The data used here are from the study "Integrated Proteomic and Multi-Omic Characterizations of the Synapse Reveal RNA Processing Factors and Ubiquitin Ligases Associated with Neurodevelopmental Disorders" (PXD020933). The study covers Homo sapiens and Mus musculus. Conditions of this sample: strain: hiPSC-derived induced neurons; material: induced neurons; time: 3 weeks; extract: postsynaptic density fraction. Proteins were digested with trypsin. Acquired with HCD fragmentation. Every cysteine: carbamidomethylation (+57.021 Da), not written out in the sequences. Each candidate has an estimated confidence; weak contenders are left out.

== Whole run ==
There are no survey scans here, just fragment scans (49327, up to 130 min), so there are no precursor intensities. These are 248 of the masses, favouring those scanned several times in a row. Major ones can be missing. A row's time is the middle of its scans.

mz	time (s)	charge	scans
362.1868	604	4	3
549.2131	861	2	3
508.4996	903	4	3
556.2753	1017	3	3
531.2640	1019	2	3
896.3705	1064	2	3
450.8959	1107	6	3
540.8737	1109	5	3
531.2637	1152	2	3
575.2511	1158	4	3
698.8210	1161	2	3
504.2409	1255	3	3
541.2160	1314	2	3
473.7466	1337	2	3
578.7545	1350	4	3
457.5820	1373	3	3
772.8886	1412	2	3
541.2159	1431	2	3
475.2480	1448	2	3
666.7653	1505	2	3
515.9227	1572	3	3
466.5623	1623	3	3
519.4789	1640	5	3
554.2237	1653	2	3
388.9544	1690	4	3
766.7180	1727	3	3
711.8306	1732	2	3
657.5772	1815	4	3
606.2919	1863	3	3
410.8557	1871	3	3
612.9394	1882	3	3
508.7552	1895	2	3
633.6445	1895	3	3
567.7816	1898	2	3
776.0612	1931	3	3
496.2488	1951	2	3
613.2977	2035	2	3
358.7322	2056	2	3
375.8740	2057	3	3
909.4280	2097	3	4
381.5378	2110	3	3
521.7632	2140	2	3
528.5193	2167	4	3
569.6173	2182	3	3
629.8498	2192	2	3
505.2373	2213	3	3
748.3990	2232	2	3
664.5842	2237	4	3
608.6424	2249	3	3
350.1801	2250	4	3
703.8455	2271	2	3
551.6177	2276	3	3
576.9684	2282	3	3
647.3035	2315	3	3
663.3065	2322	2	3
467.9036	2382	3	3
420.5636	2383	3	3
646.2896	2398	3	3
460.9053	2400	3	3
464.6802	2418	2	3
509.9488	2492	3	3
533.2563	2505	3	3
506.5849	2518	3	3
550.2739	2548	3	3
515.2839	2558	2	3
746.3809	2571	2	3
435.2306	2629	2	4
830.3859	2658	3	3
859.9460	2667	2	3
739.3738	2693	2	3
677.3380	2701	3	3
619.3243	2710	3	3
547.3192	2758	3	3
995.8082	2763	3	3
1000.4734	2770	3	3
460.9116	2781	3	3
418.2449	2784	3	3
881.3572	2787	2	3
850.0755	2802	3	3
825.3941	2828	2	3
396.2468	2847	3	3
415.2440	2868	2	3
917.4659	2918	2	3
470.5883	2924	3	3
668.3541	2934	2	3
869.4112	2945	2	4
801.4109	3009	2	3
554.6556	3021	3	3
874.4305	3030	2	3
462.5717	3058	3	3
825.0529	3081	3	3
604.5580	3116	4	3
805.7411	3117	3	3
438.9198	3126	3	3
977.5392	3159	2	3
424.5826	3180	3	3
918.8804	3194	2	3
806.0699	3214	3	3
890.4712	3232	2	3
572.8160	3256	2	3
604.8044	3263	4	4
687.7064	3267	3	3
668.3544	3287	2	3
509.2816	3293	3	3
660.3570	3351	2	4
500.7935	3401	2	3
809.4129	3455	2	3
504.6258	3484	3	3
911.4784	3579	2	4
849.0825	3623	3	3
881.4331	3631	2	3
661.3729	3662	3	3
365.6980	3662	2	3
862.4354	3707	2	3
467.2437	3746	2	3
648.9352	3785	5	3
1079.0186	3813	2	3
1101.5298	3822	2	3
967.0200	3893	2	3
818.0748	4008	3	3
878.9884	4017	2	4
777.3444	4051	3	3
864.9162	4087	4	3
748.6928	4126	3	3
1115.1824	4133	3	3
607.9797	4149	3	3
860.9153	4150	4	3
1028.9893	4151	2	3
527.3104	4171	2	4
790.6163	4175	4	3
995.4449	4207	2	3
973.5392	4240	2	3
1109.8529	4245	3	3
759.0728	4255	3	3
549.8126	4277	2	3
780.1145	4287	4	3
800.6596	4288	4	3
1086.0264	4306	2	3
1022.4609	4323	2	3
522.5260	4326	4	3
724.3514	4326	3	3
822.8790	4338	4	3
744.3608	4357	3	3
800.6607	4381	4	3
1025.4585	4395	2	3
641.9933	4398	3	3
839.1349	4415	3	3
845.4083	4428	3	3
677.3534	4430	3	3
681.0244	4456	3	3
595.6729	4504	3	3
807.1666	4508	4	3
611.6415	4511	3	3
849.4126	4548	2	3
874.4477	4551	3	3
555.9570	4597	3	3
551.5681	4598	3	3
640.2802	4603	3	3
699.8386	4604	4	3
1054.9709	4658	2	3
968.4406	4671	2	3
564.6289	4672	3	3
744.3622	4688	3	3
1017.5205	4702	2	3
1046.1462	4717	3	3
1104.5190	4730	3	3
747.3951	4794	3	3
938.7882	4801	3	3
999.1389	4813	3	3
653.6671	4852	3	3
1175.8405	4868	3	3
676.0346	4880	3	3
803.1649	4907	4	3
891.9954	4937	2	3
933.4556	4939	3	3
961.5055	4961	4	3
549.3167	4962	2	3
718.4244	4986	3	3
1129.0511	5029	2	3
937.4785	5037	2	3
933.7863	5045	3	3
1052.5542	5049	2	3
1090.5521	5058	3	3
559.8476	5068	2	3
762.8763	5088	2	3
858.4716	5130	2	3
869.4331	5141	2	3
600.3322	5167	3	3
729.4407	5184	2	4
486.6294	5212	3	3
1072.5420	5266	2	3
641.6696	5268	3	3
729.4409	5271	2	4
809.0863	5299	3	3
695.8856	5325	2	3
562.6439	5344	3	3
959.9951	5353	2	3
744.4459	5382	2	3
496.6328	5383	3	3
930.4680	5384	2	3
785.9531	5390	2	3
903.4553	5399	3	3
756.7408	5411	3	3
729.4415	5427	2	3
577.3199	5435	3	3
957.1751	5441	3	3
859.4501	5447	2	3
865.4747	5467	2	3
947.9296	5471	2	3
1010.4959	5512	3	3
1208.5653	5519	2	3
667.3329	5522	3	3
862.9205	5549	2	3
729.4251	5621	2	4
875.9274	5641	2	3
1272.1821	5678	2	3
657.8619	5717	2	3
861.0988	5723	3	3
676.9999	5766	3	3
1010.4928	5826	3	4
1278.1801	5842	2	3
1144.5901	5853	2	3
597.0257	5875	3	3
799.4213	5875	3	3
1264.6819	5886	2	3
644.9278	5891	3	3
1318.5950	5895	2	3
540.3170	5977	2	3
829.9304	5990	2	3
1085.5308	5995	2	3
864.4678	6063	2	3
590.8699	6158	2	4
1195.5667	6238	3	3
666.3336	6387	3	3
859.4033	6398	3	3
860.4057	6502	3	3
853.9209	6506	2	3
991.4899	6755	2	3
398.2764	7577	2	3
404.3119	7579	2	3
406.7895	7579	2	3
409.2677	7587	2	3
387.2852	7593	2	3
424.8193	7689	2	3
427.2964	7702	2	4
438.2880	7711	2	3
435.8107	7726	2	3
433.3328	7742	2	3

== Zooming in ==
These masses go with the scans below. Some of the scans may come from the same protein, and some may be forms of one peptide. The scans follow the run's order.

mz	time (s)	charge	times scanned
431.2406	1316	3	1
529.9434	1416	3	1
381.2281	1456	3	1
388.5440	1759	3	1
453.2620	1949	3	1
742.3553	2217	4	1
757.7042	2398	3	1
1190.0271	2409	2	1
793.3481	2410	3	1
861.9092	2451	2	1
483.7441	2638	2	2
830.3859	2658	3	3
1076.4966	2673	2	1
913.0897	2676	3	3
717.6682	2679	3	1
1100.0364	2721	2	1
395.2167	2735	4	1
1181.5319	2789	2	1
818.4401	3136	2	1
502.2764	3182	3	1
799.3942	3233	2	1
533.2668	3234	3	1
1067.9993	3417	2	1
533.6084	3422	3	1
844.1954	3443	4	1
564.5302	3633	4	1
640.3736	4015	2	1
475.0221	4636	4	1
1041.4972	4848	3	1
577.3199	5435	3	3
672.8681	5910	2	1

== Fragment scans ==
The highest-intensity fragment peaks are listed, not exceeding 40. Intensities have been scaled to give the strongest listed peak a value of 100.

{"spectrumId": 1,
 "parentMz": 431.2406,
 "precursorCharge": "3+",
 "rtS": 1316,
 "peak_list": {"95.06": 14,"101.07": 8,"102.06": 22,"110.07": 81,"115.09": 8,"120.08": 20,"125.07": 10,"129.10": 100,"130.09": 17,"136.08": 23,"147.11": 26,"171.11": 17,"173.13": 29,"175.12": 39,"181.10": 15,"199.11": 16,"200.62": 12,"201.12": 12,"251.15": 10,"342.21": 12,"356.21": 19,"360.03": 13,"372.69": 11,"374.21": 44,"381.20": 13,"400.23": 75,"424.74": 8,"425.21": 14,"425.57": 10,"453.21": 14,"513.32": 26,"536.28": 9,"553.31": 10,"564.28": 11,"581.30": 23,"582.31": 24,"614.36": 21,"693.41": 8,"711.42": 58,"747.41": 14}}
Call: KSDLHPTLPAGR
Confidence: 0.90
Protein: Cell cycle control protein 50A (TMEM30A, Q9NV96)
Fragment assignments: 110.07 [immonium H], 175.12 [y1], 199.11 [b2-NH3], 200.62 [y4²⁺], 251.15 [internal LH], 356.21 [y7²⁺], 381.20 [b7-H2O²⁺], 400.23 [y4], 424.74 [y8²⁺], 425.57 [prec-NH3³⁺], 453.21 [internal SDLH], 513.32 [y5], 553.31 [a5], 564.28 [b5-NH3], 581.30 [b5], 582.31 [y11²⁺], 614.36 [y6], 693.41 [y7-H2O], 711.42 [y7]

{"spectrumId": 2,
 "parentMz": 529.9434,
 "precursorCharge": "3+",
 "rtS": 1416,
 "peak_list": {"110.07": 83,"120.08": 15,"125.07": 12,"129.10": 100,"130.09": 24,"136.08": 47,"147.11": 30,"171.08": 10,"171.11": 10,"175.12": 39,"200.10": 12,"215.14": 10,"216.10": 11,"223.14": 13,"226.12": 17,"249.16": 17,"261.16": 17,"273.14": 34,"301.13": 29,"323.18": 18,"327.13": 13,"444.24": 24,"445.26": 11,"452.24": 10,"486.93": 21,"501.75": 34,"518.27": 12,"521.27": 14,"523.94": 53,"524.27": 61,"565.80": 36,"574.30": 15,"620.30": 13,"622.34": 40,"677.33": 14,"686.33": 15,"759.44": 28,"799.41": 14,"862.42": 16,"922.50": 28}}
Call: ESQLKDLEAENRR
Confidence: 0.99
Protein: RUN domain-containing protein 3A (RUNDC3A, Q59EK9)
Fragment assignments: 175.12 [y1], 223.14 [y3²⁺], 323.18 [y5²⁺], 327.13 [b3-H2O], 444.24 [y7²⁺], 445.26 [y3], 486.93 [y12³⁺], 501.75 [y8²⁺], 523.94 [prec-H2O³⁺], 524.27 [prec-NH3³⁺], 565.80 [y9²⁺], 574.30 [y4], 620.30 [b11-H2O²⁺], 622.34 [y10²⁺]

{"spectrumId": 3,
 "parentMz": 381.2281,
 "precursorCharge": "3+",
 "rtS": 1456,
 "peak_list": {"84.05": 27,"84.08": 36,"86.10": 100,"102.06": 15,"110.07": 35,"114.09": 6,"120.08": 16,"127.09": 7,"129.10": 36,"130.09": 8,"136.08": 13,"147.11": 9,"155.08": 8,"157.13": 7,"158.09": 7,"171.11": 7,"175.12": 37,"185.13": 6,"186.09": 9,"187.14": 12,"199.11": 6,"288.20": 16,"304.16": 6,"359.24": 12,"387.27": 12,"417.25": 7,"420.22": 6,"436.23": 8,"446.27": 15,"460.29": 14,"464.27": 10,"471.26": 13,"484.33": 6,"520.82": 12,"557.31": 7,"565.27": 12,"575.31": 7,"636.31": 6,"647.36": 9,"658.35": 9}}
Call: TLRTEGPVIR
Confidence: 0.99
Protein: XK-related protein 7 (XKR7, Q5GH72)
Fragment assignments: 84.05 [immonium E-H2O], 86.10 [immonium L/I], 102.06 [immonium E], 158.09 [y1-NH3], 175.12 [y1], 187.14 [a2], 288.20 [y2], 387.27 [y3], 464.27 [y8²⁺], 484.33 [y4], 520.82 [y9²⁺], 658.35 [b6]

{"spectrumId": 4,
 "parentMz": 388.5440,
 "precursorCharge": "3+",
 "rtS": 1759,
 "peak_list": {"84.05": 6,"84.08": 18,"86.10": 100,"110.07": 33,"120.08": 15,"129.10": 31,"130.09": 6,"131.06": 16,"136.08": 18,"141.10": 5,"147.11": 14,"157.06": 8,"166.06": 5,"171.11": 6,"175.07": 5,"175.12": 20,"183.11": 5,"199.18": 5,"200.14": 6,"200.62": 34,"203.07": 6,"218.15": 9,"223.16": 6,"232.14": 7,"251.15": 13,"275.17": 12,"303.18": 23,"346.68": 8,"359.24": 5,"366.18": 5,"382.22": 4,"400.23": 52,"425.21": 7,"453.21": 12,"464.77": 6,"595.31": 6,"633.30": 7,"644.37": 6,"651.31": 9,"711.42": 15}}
Relative to scan 1, this peptide measures about 128.09 Da lighter. Shared peaks include scan 1's y1, y4, y4²⁺ and y7. Moved by the same mass: scan 1's b5 to 453.21 (b4 here).
Call: SDLHPTLPAGR
Confidence: 0.99
Protein: Cell cycle control protein 50A (TMEM30A, Q9NV96)
Fragment assignments: 86.10 [immonium L/I], 110.07 [immonium H], 175.07 [a2], 175.12 [y1], 200.62 [y4²⁺], 203.07 [b2], 223.16 [internal LH-CO], 232.14 [y2], 251.15 [internal LH], 303.18 [y3], 366.18 [internal DLH], 382.22 [y4-H2O], 400.23 [y4], 425.21 [a4], 453.21 [b4], 633.30 [b6-H2O], 651.31 [b6], 711.42 [y7]

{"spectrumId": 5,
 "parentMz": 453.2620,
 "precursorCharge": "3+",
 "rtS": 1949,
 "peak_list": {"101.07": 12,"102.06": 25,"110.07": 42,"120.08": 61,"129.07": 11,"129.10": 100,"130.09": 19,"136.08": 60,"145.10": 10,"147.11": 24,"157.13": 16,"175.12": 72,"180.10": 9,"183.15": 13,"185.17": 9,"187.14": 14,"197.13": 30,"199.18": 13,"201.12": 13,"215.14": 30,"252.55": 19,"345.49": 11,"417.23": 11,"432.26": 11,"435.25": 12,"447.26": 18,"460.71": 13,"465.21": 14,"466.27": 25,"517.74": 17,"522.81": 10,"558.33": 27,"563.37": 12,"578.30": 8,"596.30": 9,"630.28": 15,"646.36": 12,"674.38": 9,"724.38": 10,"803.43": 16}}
Call: EIALKELEKER
Confidence: 0.99
Protein: Butyrophilin subfamily 2 member A1 (BTN2A1, Q7KYR7)
Fragment assignments: 102.06 [a1], 175.12 [y1], 215.14 [a2], 432.26 [y3], 447.26 [prec-H2O³⁺], 466.27 [y7²⁺], 522.81 [y8²⁺], 558.33 [y9²⁺], 674.38 [y5], 803.43 [y6]

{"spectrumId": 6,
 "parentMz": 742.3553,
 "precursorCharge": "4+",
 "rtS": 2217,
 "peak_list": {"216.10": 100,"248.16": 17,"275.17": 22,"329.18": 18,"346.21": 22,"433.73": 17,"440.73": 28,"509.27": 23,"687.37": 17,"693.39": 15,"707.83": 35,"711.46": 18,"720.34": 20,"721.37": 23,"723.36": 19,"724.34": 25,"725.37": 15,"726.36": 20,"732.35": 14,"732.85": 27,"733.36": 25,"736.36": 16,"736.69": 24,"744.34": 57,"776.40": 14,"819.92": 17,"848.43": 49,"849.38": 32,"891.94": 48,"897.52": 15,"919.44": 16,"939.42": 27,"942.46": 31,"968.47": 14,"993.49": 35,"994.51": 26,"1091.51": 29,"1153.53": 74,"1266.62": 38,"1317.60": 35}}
Call: TKSCSGVEFSTSGSSNTDTGKVTGTLETK
Confidence: 0.90
Protein: Non-selective voltage-gated ion channel VDAC2 (VDAC2, P45880)
Fragment assignments: 248.16 [y2], 720.34 [b7], 776.40 [y15²⁺], 819.92 [y16²⁺], 848.43 [y17²⁺], 849.38 [b8], 891.94 [y18²⁺], 942.46 [y19²⁺]

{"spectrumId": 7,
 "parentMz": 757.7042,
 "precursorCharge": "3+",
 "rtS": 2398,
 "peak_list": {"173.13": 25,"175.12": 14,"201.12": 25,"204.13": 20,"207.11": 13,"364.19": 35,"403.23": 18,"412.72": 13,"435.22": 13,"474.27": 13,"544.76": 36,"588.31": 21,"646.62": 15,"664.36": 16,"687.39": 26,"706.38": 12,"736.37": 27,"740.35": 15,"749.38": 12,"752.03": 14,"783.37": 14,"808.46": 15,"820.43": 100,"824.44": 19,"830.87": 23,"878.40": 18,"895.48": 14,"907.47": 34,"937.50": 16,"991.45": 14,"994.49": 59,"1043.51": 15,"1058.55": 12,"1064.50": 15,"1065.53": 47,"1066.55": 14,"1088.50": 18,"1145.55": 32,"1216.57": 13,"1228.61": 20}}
Call: KSDIYVCM(+15.99)ISYAHNVAAQGK
Confidence: 0.90
Protein: Rab GDP dissociation inhibitor alpha (GDI1, P31150)
Fragment assignments: 204.13 [y2], 403.23 [y4], 412.72 [y8²⁺], 474.27 [y5], 687.39 [y7], 706.38 [b6], 736.37 [prec-CH4SO³⁺], 752.03 [prec-NH3³⁺], 783.37 [y14²⁺], 824.44 [y8], 895.48 [y9], 1058.55 [y10]

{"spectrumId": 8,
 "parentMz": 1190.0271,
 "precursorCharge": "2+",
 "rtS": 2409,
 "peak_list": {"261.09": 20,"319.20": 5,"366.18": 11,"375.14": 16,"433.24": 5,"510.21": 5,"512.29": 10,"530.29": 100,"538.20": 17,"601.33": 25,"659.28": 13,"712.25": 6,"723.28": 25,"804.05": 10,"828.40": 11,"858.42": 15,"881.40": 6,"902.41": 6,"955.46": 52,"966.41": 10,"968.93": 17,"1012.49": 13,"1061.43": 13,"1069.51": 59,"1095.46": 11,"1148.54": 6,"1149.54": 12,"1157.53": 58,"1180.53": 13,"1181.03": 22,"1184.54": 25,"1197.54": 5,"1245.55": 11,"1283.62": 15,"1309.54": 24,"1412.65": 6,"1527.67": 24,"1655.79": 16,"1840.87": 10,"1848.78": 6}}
Call: (+43.01)-AM(+15.99)NYNAKDEVDGGPPCAPGGTAK
Confidence: 0.80
Protein: Cell cycle control protein 50A (TMEM30A, Q9NV96), if the peptide is right
Fragment assignments: 319.20 [y3], 433.24 [y5], 512.29 [y6-H2O], 530.29 [y6], 601.33 [y7], 828.40 [y17²⁺], 858.42 [y9], 955.46 [y10], 1012.49 [y11], 1069.51 [y12], 1181.03 [prec-H2O²⁺], 1184.54 [y13], 1283.62 [y14], 1412.65 [y15], 1527.67 [y16], 1655.79 [y17], 1840.87 [y19]

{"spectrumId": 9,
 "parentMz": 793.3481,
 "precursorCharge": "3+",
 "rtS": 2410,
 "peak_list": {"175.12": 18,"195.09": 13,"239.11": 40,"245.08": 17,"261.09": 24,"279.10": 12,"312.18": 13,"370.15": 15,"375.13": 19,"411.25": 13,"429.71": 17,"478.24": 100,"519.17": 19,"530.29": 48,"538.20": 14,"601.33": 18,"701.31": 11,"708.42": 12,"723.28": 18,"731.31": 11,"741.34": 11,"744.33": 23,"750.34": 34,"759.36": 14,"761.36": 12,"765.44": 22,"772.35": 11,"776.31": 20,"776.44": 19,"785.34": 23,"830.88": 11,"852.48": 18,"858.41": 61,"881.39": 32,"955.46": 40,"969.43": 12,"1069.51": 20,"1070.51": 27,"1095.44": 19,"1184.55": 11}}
Call: (+42.01)-AM(+15.99)NYNAKDEVDGGPPCAPGGTAK
Confidence: 0.90
Protein: Cell cycle control protein 50A (TMEM30A, Q9NV96)
Fragment assignments: 245.08 [internal DE], 261.09 [b2], 375.13 [b3], 429.71 [y9²⁺], 478.24 [y10²⁺], 530.29 [y6], 538.20 [b4], 601.33 [y7], 723.28 [b6], 744.33 [y8-NH3], 761.36 [y8], 858.41 [y9], 955.46 [y10], 1069.51 [y12], 1095.44 [b9], 1184.55 [y13]

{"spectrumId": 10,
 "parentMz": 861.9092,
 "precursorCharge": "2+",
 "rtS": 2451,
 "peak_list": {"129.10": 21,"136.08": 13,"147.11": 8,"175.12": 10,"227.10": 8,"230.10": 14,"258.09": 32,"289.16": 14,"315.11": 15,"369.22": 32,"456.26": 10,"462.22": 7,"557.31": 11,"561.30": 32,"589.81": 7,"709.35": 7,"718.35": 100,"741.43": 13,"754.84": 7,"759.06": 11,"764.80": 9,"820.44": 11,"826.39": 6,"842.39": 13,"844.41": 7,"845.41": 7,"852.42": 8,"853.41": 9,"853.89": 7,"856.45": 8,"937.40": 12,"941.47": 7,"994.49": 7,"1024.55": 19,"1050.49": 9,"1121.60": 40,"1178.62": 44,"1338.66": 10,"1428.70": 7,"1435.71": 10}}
Call: ASEPCGPPADAITSPPR
Confidence: 0.99
Protein: XK-related protein 7 (XKR7, Q5GH72)
Fragment assignments: 175.12 [y1], 227.10 [internal EP], 230.10 [internal PC-CO], 258.09 [internal PC], 315.11 [internal PCG], 369.22 [y3], 456.26 [y4], 557.31 [y5], 561.30 [y11²⁺], 589.81 [y12²⁺], 709.35 [y14-H2O²⁺], 718.35 [y14²⁺], 741.43 [y7], 826.39 [y16²⁺], 856.45 [y8], 1024.55 [y10], 1121.60 [y11], 1178.62 [y12], 1338.66 [y13], 1435.71 [y14]

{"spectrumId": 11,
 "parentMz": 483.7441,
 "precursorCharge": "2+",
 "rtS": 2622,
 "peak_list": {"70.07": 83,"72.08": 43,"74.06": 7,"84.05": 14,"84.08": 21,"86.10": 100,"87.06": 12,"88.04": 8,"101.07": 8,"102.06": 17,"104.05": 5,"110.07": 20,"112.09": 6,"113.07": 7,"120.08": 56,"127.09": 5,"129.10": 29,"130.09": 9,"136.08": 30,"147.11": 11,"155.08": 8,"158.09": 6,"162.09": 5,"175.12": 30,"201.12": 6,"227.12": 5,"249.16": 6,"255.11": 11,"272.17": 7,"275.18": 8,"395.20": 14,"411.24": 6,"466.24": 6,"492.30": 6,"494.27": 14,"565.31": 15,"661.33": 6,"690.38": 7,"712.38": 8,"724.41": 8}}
Call: (+26.02)-NNFAVGYR
Confidence: 0.90
Protein: Non-selective voltage-gated ion channel VDAC2 (VDAC2, P45880)
Fragment assignments: 72.08 [immonium V], 87.06 [immonium N], 112.09 [immonium R-NH3], 113.07 [a1], 120.08 [immonium F], 136.08 [immonium Y], 158.09 [y1-NH3], 175.12 [y1], 227.12 [a2], 255.11 [b2], 395.20 [y3], 494.27 [y4], 565.31 [y5], 712.38 [y6]

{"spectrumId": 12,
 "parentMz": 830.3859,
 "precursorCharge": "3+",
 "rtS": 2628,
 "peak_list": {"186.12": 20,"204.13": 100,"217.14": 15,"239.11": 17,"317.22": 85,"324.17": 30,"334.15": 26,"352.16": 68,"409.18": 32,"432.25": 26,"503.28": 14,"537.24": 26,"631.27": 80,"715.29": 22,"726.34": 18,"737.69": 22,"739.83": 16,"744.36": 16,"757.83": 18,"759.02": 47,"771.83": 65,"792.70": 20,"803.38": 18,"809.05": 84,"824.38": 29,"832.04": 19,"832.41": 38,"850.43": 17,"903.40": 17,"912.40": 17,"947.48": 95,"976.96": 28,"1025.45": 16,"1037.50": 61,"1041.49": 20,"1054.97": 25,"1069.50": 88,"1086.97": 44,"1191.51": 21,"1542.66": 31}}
Call: (+42.01)-ATHGQTCARPM(+15.99)CIPPSYADLGK
Confidence: 0.99
Protein: Non-selective voltage-gated ion channel VDAC2 (VDAC2, P45880)
Fragment assignments: 186.12 [y2-H2O], 204.13 [y2], 239.11 [internal TH], 317.22 [y3], 324.17 [a3], 334.15 [b3-H2O], 352.16 [b3], 409.18 [b4], 432.25 [y4], 503.28 [y5], 537.24 [b5], 631.27 [internal PPSYAD], 715.29 [b12²⁺], 759.02 [y20³⁺], 771.83 [b13²⁺], 792.70 [y21³⁺], 809.05 [prec-CH4SO³⁺], 824.38 [prec-H2O³⁺], 850.43 [y8], 903.40 [b16-H2O²⁺], 912.40 [b16²⁺], 947.48 [y9], 976.96 [y17²⁺], 1025.45 [b9], 1037.50 [y19-CH4SO²⁺], 1069.50 [y19²⁺], 1086.97 [b19²⁺], 1542.66 [b13]

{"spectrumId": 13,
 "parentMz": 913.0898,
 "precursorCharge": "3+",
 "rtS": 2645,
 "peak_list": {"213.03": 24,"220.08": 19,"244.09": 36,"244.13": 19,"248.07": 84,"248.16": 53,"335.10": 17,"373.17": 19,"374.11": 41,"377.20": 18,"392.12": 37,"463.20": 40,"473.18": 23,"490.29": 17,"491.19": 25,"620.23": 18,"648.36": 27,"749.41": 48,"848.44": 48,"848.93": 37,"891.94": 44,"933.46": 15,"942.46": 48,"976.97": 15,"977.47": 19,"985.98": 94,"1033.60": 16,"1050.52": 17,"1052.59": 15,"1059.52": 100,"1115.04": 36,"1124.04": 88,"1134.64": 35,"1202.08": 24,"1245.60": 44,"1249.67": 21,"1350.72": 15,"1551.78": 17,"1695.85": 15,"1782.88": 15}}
Compared with scan 6, this peptide measures about 229.14 Da lighter. Shared peaks include scan 6's y2, y18²⁺ and y19²⁺. Moved by the same mass: that scan's b7 to 491.19 (b5 here), b8 to 620.23 (b6 here).
Call: SCSGVEFSTSGSSNTDTGKVTGTLETK
Confidence: 0.99
Protein: Non-selective voltage-gated ion channel VDAC2 (VDAC2, P45880)
Fragment assignments: 220.08 [a2], 244.13 [internal SGV], 248.07 [b2], 248.16 [y2], 335.10 [b3], 373.17 [internal SGVE], 374.11 [b4-H2O], 377.20 [y3], 392.12 [b4], 463.20 [a5], 473.18 [b5-H2O], 490.29 [y4], 491.19 [b5], 620.23 [b6], 648.36 [y6], 749.41 [y7], 891.94 [y18²⁺], 933.46 [y19-H2O²⁺], 942.46 [y19²⁺], 976.97 [y20-H2O²⁺], 977.47 [y20-NH3²⁺], 985.98 [y20²⁺], 1033.60 [y10], 1050.52 [y21-H2O²⁺], 1059.52 [y21²⁺], 1115.04 [y22-H2O²⁺], 1124.04 [y22²⁺], 1134.64 [y11], 1202.08 [y24²⁺], 1245.60 [y25²⁺], 1249.67 [y12], 1350.72 [y13], 1551.78 [y15], 1695.85 [y17], 1782.88 [y18]

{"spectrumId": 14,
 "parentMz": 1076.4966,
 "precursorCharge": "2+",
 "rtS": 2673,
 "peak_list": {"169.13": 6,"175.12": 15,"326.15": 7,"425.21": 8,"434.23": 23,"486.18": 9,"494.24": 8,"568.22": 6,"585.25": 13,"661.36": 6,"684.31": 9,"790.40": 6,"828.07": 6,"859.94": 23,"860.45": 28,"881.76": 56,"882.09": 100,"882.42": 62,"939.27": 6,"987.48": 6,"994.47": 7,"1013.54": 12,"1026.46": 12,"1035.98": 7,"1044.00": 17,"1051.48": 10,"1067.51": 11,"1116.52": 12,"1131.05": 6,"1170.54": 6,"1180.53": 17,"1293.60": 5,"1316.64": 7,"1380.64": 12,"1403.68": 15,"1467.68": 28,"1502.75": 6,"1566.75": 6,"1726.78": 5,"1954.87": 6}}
Call: VPNNCVSSIENM(+15.99)ENISTAR via the M+1 peak
Confidence: 0.99
Protein: RUN domain-containing protein 3A (RUNDC3A, Q59EK9)
Fragment assignments: 169.13 [a2], 175.12 [y1], 326.15 [internal PNN], 425.21 [b4], 434.23 [y4], 486.18 [internal PNNC], 568.22 [b5-NH3], 585.25 [b5], 661.36 [y6], 684.31 [b6], 790.40 [y7], 987.48 [y9-CH4SO], 994.47 [y18-CH4SO²⁺], 1026.46 [y18²⁺], 1044.00 [prec-CH4SO²⁺], 1051.48 [y9], 1180.53 [y10], 1293.60 [y11], 1316.64 [y12-CH4SO], 1380.64 [y12], 1403.68 [y13-CH4SO], 1467.68 [y13], 1502.75 [y14-CH4SO], 1566.75 [y14], 1726.78 [y15], 1954.87 [y17]

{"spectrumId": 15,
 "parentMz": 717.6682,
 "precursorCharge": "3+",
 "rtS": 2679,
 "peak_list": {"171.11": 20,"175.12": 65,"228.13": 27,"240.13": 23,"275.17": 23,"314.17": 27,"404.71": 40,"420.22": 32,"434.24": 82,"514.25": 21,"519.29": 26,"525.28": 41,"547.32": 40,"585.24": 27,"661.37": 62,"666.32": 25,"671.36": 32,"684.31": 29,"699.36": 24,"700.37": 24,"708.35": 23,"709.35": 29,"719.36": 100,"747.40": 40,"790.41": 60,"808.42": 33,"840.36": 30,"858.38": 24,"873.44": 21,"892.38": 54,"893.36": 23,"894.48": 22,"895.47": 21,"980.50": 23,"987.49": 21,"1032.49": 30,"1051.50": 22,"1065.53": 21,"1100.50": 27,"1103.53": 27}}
Call: VPNNCVSSIENM(+15.99)ENISTAR
Confidence: 0.99
Protein: RUN domain-containing protein 3A (RUNDC3A, Q59EK9)
Fragment assignments: 175.12 [y1], 434.24 [y4], 547.32 [y5], 585.24 [b5], 661.37 [y6], 684.31 [b6], 790.41 [y7], 840.36 [b8-H2O], 858.38 [b8], 873.44 [y8-CH4SO], 987.49 [y9-CH4SO], 1051.50 [y9], 1100.50 [b10]

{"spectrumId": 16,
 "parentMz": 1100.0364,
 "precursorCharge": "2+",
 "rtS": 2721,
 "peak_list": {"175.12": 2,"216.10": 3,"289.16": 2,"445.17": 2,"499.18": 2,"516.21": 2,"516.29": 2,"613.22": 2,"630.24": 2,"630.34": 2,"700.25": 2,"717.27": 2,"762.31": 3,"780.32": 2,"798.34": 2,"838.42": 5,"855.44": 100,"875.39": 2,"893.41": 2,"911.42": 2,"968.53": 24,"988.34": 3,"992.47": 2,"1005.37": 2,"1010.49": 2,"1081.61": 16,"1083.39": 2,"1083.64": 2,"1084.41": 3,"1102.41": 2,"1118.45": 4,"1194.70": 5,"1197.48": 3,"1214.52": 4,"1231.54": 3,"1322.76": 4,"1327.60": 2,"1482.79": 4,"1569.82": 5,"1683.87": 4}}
Call: NTNDANSCQIIIPQNQVNR
Confidence: 0.99
Protein: Rab GDP dissociation inhibitor alpha (GDI1, P31150) (or a close relative)
Fragment assignments: 175.12 [y1], 216.10 [b2], 289.16 [y2], 445.17 [b4], 499.18 [b5-NH3], 516.21 [b5], 516.29 [y4], 613.22 [b6-NH3], 630.34 [y5], 700.25 [b7-NH3], 717.27 [b7], 838.42 [y7-NH3], 855.44 [y7], 968.53 [y8], 988.34 [b9-NH3], 1005.37 [b9], 1081.61 [y9], 1118.45 [b10], 1194.70 [y10], 1214.52 [b11-NH3], 1231.54 [b11], 1322.76 [y11], 1327.60 [b12-NH3], 1482.79 [y12], 1569.82 [y13], 1683.87 [y14]

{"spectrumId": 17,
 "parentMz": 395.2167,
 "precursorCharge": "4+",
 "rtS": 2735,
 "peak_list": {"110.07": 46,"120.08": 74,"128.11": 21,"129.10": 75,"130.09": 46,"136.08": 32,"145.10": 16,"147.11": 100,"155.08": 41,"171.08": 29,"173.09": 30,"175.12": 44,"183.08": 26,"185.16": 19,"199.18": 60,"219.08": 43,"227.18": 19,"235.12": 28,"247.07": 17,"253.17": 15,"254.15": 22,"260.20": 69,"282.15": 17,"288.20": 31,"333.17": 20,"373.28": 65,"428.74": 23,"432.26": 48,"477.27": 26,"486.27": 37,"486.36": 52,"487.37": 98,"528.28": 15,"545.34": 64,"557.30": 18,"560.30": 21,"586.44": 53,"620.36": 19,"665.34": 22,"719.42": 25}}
Call: IRSEATAAIHSFFK
Confidence: 0.90
Protein: Asparaginyl-tRNA synthetase (NARS2, Q96I59)
Fragment assignments: 110.07 [immonium H], 120.08 [immonium F], 129.10 [y1-H2O], 130.09 [y1-NH3], 147.11 [y1], 253.17 [b2-NH3], 333.17 [y5²⁺], 486.27 [b4], 528.28 [y4], 557.30 [b5], 560.30 [b11-H2O²⁺], 665.34 [y5]

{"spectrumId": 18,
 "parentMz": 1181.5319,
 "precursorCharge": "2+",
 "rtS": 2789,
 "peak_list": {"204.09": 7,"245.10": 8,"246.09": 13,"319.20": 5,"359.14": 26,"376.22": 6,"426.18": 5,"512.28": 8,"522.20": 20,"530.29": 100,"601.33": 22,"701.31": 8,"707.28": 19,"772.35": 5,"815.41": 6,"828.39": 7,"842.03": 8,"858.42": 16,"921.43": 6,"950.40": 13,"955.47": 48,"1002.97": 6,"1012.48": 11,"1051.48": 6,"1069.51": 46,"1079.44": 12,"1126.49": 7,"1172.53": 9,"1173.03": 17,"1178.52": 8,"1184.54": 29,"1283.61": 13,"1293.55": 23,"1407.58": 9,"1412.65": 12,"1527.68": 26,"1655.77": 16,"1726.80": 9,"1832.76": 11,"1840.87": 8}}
Relative to scan 9, this peptide measures about 15.97 Da lighter. The peaks in common include scan 9's y6, y7, y9, y10, y12 and y13.
Call: (+42.01)-AMNYNAKDEVDGGPPCAPGGTAK
Confidence: 0.99
Protein: Cell cycle control protein 50A (TMEM30A, Q9NV96)
Fragment assignments: 245.10 [b2], 246.09 [internal MN], 319.20 [y3], 359.14 [b3], 376.22 [y4], 426.18 [internal PPCA], 512.28 [y6-H2O], 522.20 [b4], 530.29 [y6], 601.33 [y7], 707.28 [b6], 828.39 [y17²⁺], 858.42 [y9], 950.40 [b8], 955.47 [y10], 1012.48 [y11], 1069.51 [y12], 1079.44 [b9], 1172.53 [prec-H2O²⁺], 1173.03 [prec-NH3²⁺], 1178.52 [b10], 1184.54 [y13], 1283.61 [y14], 1293.55 [b11], 1407.58 [b13], 1412.65 [y15], 1527.68 [y16], 1655.77 [y17], 1726.80 [y18], 1832.76 [b17], 1840.87 [y19]

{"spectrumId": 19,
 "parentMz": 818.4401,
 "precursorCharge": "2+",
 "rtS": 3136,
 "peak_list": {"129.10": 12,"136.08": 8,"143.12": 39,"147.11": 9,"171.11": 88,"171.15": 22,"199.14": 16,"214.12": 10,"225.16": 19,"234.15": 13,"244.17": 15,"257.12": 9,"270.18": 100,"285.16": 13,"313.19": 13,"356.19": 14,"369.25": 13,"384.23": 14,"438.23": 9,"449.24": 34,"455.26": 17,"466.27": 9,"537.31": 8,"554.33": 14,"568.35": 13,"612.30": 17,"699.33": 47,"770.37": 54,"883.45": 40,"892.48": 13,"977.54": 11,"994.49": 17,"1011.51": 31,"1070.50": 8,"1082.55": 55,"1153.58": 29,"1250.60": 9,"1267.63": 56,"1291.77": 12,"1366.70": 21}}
Call: AVVVNAAQLASYSQSK
Confidence: 0.99
Protein: Mitochondrial 2-oxoglutarate/malate carrier protein (SLC25A11, Q02978)
Fragment assignments: 129.10 [y1-H2O], 136.08 [immonium Y], 143.12 [a2], 147.11 [y1], 171.11 [b2], 171.15 [internal VV-CO], 199.14 [internal VV], 214.12 [internal VN], 234.15 [y2], 257.12 [internal NAA], 270.18 [b3], 285.16 [internal VNA], 313.19 [internal VVN], 356.19 [internal VNAA], 369.25 [b4], 384.23 [internal VVNA], 449.24 [y4], 466.27 [b5-NH3], 537.31 [b6-NH3], 554.33 [b6], 612.30 [y5], 699.33 [y6], 770.37 [y7], 883.45 [y8], 994.49 [y9-NH3], 1011.51 [y9], 1082.55 [y10], 1153.58 [y11], 1250.60 [y12-NH3], 1267.63 [y12], 1366.70 [y13]

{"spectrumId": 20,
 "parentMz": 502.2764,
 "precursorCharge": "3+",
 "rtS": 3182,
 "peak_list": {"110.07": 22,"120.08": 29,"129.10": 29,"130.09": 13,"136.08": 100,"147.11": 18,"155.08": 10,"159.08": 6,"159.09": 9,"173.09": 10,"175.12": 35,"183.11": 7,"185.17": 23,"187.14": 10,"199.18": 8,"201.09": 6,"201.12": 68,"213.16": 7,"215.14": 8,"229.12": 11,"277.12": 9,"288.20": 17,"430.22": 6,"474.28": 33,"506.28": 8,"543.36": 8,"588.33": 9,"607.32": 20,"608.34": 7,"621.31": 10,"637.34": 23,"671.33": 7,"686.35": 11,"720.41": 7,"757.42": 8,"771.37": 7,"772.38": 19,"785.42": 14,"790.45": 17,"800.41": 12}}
Call: ITREEGVLTLW(+31.99)R
Confidence: 0.85
Protein: Mitochondrial 2-oxoglutarate/malate carrier protein (SLC25A11, Q02978)
Fragment assignments: 159.09 [immonium W], 175.12 [y1], 187.14 [a2], 215.14 [b2], 506.28 [y3], 607.32 [y4], 686.35 [b6], 720.41 [y5], 757.42 [a7], 785.42 [b7]

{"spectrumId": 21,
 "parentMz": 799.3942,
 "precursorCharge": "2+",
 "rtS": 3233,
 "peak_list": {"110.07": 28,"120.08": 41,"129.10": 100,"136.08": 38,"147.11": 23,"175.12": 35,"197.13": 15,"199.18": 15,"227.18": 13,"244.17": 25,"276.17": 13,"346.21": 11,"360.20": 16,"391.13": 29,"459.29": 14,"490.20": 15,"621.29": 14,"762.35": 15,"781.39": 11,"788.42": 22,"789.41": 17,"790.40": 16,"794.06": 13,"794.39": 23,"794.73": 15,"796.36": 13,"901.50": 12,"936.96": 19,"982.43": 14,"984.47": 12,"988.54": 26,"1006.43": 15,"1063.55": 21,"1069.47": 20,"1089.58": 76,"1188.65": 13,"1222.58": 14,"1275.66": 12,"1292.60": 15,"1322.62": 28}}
Call: FKGPVSWFSSDGQR
Confidence: 0.90
Protein: a variant or close relative of RUN domain-containing protein 3A (RUNDC3A, Q59EK9)
Fragment assignments: 120.08 [immonium F], 175.12 [y1], 276.17 [b2], 360.20 [y3], 796.36 [y7], 982.43 [y8], 1069.47 [y9], 1322.62 [y12]
Another precursor seems to contribute: SSM(+15.99)SVTSLEAELQAK, 2+, precursor 798.89. Ions: 147.11 [y1], 346.21 [y3], 459.29 [y4], 788.42 [y7], 901.50 [y8], 1089.58 [y10]

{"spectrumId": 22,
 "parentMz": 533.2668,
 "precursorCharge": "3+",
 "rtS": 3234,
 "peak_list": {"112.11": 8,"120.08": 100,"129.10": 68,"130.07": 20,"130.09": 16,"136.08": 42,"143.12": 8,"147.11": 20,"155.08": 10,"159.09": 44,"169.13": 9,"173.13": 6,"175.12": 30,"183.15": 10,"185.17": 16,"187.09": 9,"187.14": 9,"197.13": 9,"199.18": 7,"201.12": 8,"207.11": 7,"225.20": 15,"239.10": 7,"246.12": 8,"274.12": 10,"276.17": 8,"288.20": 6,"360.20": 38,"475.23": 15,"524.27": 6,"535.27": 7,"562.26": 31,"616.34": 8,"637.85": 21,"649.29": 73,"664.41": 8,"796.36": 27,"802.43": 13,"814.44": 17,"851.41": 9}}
The same neutral mass as scan 21, at another charge and at about the same time. The peaks in common include that scan's b2, y1, y3 and y7.
Call: FKGPVSWFSSDGQR
Confidence: 0.99
Protein: a variant or close relative of RUN domain-containing protein 3A (RUNDC3A, Q59EK9)
Fragment assignments: 120.08 [immonium F], 155.08 [internal GP], 159.09 [immonium W], 169.13 [internal PV-CO], 175.12 [y1], 197.13 [internal PV], 207.11 [b4-NH3²⁺], 246.12 [internal SW-CO], 274.12 [internal SW], 276.17 [b2], 360.20 [y3], 475.23 [y4], 562.26 [y5], 616.34 [b6], 649.29 [y6], 796.36 [y7], 802.43 [b7]

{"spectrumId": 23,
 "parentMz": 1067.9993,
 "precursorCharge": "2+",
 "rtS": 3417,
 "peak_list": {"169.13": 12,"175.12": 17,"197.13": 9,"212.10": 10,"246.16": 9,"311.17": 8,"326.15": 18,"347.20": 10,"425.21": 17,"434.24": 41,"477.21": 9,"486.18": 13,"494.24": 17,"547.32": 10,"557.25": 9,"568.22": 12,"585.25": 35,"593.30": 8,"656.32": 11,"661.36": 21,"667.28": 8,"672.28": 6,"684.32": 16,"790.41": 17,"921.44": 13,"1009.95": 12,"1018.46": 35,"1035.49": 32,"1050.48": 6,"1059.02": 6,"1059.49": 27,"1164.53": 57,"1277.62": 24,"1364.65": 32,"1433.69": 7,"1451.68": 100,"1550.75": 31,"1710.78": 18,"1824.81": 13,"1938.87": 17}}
Against scan 15, the neutral mass is about 16.00 Da lighter. Shared peaks include that scan's b5, b6, y1, y4, y5, y6 and y7. Shifted by that mass: that scan's y9 to 1035.49.
Call: VPNNCVSSIENMENISTAR
Confidence: 0.99
Protein: RUN domain-containing protein 3A (RUNDC3A, Q59EK9)
Fragment assignments: 169.13 [a2], 175.12 [y1], 197.13 [b2], 212.10 [internal PN], 246.16 [y2], 311.17 [b3], 326.15 [internal PNN], 347.20 [y3], 425.21 [b4], 434.24 [y4], 486.18 [internal PNNC], 547.32 [y5], 557.25 [a5], 568.22 [b5-NH3], 585.25 [b5], 661.36 [y6], 667.28 [b6-NH3], 672.28 [internal PNNCVS], 684.32 [b6], 790.41 [y7], 921.44 [y8], 1009.95 [y18-NH3²⁺], 1018.46 [y18²⁺], 1035.49 [y9], 1059.49 [prec-NH3²⁺], 1164.53 [y10], 1277.62 [y11], 1364.65 [y12], 1451.68 [y13], 1550.75 [y14], 1710.78 [y15], 1938.87 [y17]

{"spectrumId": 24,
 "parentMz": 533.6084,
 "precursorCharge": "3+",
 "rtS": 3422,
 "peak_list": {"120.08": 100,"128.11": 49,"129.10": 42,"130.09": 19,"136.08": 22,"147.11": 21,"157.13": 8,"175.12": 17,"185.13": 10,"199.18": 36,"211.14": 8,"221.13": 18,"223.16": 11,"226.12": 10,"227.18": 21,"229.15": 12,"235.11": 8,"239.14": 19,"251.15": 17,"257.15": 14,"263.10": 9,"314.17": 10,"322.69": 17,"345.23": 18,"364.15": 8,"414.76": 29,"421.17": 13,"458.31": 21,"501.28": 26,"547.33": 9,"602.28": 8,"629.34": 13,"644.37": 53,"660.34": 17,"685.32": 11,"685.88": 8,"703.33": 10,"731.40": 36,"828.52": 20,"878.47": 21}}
Call: (+42.01)-LTFDTTFSPNTGKK
Confidence: 0.40
Protein: Non-selective voltage-gated ion channel VDAC2 (VDAC2, P45880), if the peptide is right
Fragment assignments: 120.08 [immonium F], 128.11 [a1], 129.10 [y1-H2O], 130.09 [y1-NH3], 147.11 [y1], 229.15 [a2], 235.11 [internal FS], 239.14 [b2-H2O], 257.15 [b2], 263.10 [internal FD], 322.69 [y6²⁺], 364.15 [internal TFD], 547.33 [y5], 602.28 [b5-H2O], 644.37 [y6], 703.33 [b6-H2O], 731.40 [y7], 878.47 [y8]

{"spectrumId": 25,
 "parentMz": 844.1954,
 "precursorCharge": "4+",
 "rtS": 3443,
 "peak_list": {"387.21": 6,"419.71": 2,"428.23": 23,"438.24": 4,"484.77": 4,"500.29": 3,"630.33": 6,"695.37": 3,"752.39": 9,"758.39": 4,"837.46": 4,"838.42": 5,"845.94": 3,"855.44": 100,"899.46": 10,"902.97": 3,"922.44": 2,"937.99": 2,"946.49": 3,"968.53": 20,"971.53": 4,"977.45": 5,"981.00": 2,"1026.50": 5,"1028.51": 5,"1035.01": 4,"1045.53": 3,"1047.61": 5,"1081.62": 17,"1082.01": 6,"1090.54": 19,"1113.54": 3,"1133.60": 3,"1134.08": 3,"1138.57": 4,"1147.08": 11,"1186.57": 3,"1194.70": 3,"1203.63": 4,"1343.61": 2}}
Compared with scan 16, the neutral mass is about 1174.69 Da heavier. Shared peaks include that scan's y5, y7, y8, y9 and y10.
Call: IICILSHPIKNTNDANSCQIIIPQNQVNR
Confidence: 0.99
Protein: Rab GDP dissociation inhibitor alpha (GDI1, P31150)
Fragment assignments: 387.21 [b3], 419.71 [y7-NH3²⁺], 428.23 [y7²⁺], 484.77 [y8²⁺], 500.29 [b4], 630.33 [y5], 758.39 [y6], 837.46 [b7], 838.42 [y7-NH3], 855.44 [y7], 902.97 [b16²⁺], 946.49 [b17²⁺], 968.53 [y8], 1026.50 [b18²⁺], 1047.61 [b9], 1081.62 [y9], 1090.54 [b19²⁺], 1138.57 [b20-NH3²⁺], 1147.08 [b20²⁺], 1194.70 [y10], 1203.63 [b21²⁺]

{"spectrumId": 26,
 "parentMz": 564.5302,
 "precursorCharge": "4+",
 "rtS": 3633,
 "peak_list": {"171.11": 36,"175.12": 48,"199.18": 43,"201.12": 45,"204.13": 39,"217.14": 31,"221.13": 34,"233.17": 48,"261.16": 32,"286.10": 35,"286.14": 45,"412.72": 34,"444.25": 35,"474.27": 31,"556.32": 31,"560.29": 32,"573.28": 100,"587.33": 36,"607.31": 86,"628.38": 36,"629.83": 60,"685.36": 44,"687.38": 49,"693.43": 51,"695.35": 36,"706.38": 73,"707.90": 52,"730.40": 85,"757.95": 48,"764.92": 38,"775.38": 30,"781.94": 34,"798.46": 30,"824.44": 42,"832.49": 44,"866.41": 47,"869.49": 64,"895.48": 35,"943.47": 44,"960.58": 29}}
Against scan 7, the neutral mass is about 16.00 Da lighter. The peaks in common include that scan's b6, y2, y5, y7, y8, y8²⁺ and y9.
Call: KSDIYVCMISYAHNVAAQGK
Confidence: 0.98
Protein: Rab GDP dissociation inhibitor alpha (GDI1, P31150)
Fragment assignments: 204.13 [y2], 412.72 [y8²⁺], 444.25 [b4], 474.27 [y5], 573.28 [y11²⁺], 607.31 [b5], 629.83 [y12²⁺], 687.38 [y7], 695.35 [y13²⁺], 706.38 [b6], 824.44 [y8], 866.41 [b7], 895.48 [y9]

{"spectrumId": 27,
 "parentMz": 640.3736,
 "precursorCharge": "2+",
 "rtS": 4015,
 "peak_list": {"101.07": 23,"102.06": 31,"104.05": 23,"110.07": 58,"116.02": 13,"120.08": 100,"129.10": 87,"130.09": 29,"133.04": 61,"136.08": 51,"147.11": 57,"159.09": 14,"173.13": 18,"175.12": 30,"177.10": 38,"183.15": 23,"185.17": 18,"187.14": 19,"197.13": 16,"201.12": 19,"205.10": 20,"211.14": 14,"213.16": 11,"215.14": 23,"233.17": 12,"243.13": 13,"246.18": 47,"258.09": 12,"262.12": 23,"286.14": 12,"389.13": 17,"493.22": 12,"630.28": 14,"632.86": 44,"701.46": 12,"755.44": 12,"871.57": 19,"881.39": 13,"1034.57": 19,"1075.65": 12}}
Call: GFGFGLVKLDVK
Confidence: 0.99
Protein: Non-selective voltage-gated ion channel VDAC2 (VDAC2, P45880)
Fragment assignments: 120.08 [immonium F], 129.10 [y1-H2O], 130.09 [y1-NH3], 147.11 [y1], 177.10 [a2], 205.10 [b2], 246.18 [y2], 262.12 [b3], 701.46 [y6], 871.57 [y8], 1034.57 [b10], 1075.65 [y10]

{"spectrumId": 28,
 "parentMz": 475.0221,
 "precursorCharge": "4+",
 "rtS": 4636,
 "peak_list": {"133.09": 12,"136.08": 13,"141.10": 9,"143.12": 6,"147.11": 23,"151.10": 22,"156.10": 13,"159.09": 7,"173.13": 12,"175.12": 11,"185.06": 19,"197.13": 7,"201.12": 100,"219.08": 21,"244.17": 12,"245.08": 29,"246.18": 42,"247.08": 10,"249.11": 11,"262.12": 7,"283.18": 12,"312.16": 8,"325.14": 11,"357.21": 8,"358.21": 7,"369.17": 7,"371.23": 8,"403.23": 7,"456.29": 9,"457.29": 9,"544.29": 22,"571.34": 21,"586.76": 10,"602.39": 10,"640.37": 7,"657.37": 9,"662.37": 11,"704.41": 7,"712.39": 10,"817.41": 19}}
Call: DIFNKGFGFGLVKLDVK
Confidence: 0.90
Protein: Non-selective voltage-gated ion channel VDAC2 (VDAC2, P45880)
Fragment assignments: 147.11 [y1], 201.12 [a2], 246.18 [y2], 262.12 [internal GFG], 357.21 [internal KLD], 602.39 [y5], 640.37 [y12²⁺], 712.39 [b13²⁺]

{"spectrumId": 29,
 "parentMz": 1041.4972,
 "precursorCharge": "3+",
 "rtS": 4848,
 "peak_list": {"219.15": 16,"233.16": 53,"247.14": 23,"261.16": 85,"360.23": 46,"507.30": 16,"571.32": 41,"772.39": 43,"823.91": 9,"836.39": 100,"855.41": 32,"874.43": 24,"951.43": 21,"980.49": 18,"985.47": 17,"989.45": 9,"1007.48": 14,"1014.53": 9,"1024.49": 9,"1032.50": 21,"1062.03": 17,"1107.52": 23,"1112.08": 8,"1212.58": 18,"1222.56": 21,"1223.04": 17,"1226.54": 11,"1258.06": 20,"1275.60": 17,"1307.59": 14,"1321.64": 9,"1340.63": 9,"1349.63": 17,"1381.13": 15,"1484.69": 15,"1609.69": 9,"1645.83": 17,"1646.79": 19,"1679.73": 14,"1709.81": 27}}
Call: FLVFVANFDENDPKTFEGVDPQTTSM(+15.99)R via the M+2 peak
Confidence: 0.90
Protein: Rab GDP dissociation inhibitor alpha (GDI1, P31150)
Fragment assignments: 219.15 [internal VF-CO], 233.16 [a2], 247.14 [internal VF], 261.16 [b2], 360.23 [b3], 507.30 [b4], 772.39 [y7-CH4SO], 836.39 [y7], 855.41 [y15²⁺], 951.43 [y8], 1007.48 [b17²⁺], 1107.52 [y10], 1258.06 [y22²⁺], 1275.60 [y23-CH4SO²⁺], 1307.59 [y23²⁺], 1381.13 [y24²⁺], 1484.69 [y13], 1645.83 [y15-CH4SO], 1709.81 [y15]

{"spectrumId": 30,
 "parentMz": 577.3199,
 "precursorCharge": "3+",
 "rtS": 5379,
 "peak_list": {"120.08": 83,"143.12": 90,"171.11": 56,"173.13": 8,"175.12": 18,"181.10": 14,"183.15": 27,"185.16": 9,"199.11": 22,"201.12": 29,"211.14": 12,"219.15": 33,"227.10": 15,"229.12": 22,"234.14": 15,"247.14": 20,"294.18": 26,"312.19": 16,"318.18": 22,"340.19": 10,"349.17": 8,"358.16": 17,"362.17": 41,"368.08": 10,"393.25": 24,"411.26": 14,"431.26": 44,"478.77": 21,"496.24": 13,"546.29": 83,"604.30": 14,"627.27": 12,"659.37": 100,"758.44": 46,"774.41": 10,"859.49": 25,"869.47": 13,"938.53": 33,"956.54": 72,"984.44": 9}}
Call: AVFVDLEPTVIDE(+14.02)IR
Confidence: 0.85
Protein: Tubulin alpha-4A chain (TUBA4A, P68366)
Fragment assignments: 120.08 [immonium F], 143.12 [a2], 171.11 [b2], 173.13 [internal TV-CO], 175.12 [y1], 181.10 [internal PT-H2O], 199.11 [internal PT], 201.12 [internal TV], 219.15 [internal VF-CO], 227.10 [internal EP], 229.12 [internal DL], 247.14 [internal VF], 318.18 [b3], 340.19 [internal LEP], 358.16 [internal DLE], 362.17 [internal FVD], 411.26 [internal PTVI], 431.26 [y3], 478.77 [y8²⁺], 546.29 [y4], 659.37 [y5], 758.44 [y6], 774.41 [b7], 859.49 [y7], 938.53 [y8-H2O], 956.54 [y8]

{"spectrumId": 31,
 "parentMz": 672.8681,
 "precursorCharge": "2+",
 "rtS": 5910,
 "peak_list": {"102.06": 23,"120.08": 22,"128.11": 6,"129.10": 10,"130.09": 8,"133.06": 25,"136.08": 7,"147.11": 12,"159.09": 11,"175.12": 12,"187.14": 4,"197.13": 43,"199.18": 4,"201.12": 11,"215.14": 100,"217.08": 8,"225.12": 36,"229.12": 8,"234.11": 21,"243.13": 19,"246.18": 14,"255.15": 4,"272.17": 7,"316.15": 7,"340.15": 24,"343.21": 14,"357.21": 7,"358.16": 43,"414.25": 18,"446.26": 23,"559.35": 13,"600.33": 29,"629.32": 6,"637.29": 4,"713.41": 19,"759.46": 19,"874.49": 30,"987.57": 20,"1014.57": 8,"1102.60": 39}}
Call: no peptide assigned

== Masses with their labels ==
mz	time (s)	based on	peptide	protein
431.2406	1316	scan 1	KSDLHPTLPAGR	TMEM30A
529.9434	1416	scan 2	ESQLKDLEAENRR	RUNDC3A
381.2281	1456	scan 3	TLRTEGPVIR	XKR7
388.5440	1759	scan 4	SDLHPTLPAGR	TMEM30A
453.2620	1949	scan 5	EIALKELEKER	BTN2A1
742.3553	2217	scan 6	TKSCSGVEFSTSGSSNTDTGKVTGTLETK	VDAC2
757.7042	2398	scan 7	KSDIYVCM(+15.99)ISYAHNVAAQGK	GDI1
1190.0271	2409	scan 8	(+43.01)-AM(+15.99)NYNAKDEVDGGPPCAPGGTAK (uncertain)	TMEM30A, if the peptide is right
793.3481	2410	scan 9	(+42.01)-AM(+15.99)NYNAKDEVDGGPPCAPGGTAK	TMEM30A
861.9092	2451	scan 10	ASEPCGPPADAITSPPR	XKR7
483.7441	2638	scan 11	(+26.02)-NNFAVGYR	VDAC2
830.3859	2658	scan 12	(+42.01)-ATHGQTCARPM(+15.99)CIPPSYADLGK	VDAC2
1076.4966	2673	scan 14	VPNNCVSSIENM(+15.99)ENISTAR via the M+1 peak	RUNDC3A
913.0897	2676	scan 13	SCSGVEFSTSGSSNTDTGKVTGTLETK	VDAC2
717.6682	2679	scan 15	VPNNCVSSIENM(+15.99)ENISTAR	RUNDC3A
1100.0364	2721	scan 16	NTNDANSCQIIIPQNQVNR	GDI1 (or a close relative)
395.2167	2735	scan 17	IRSEATAAIHSFFK	NARS2
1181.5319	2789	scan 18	(+42.01)-AMNYNAKDEVDGGPPCAPGGTAK	TMEM30A
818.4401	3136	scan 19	AVVVNAAQLASYSQSK	SLC25A11
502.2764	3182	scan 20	ITREEGVLTLW(+31.99)R	SLC25A11
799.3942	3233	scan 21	FKGPVSWFSSDGQR	a variant or close relative of RUNDC3A
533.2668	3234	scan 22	FKGPVSWFSSDGQR	a variant or close relative of RUNDC3A
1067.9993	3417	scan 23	VPNNCVSSIENMENISTAR	RUNDC3A
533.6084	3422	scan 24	(+42.01)-LTFDTTFSPNTGKK (only a guess)	VDAC2, if the peptide is right
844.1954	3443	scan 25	IICILSHPIKNTNDANSCQIIIPQNQVNR	GDI1
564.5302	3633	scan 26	KSDIYVCMISYAHNVAAQGK	GDI1
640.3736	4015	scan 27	GFGFGLVKLDVK	VDAC2
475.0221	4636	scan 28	DIFNKGFGFGLVKLDVK	VDAC2
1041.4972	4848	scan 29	FLVFVANFDENDPKTFEGVDPQTTSM(+15.99)R via the M+2 peak	GDI1
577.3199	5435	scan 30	AVFVDLEPTVIDE(+14.02)IR	TUBA4A
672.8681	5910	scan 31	unknown	-

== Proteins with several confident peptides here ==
- Scans 1, 4, 9 and 18: 3 peptides of Cell cycle control protein 50A (TMEM30A, Q9NV96). These scans cover residues 2-24 and 279-290 of its 361 residues. Scan 8 may belong here too.
- Scans 2, 14, 15, 21, 22 and 23: 3 peptides of RUN domain-containing protein 3A (RUNDC3A, Q59EK9) or of its close relatives.
- Scans 3 and 10: 2 peptides of XK-related protein 7 (XKR7, Q5GH72). These scans cover residues 458-474 and 515-524 of its 579 residues.
- Scans 6, 11, 12, 13, 27 and 28: 6 peptides of Non-selective voltage-gated ion channel VDAC2 (VDAC2, P45880). These scans cover residues 2-23, 27-72 and 178-185 of its 294 residues. Scan 24 may belong here too.
- Scans 7, 16, 25, 26 and 29: 4 peptides of Rab GDP dissociation inhibitor alpha (GDI1, P31150). These scans cover residues 143-169 and 300-348 of its 447 residues. 1 of the peptides could also come from a close relative.
- Scans 19 and 20: 2 peptides of Mitochondrial 2-oxoglutarate/malate carrier protein (SLC25A11, Q02978). These scans cover residues 171-182 and 191-206 of its 314 residues.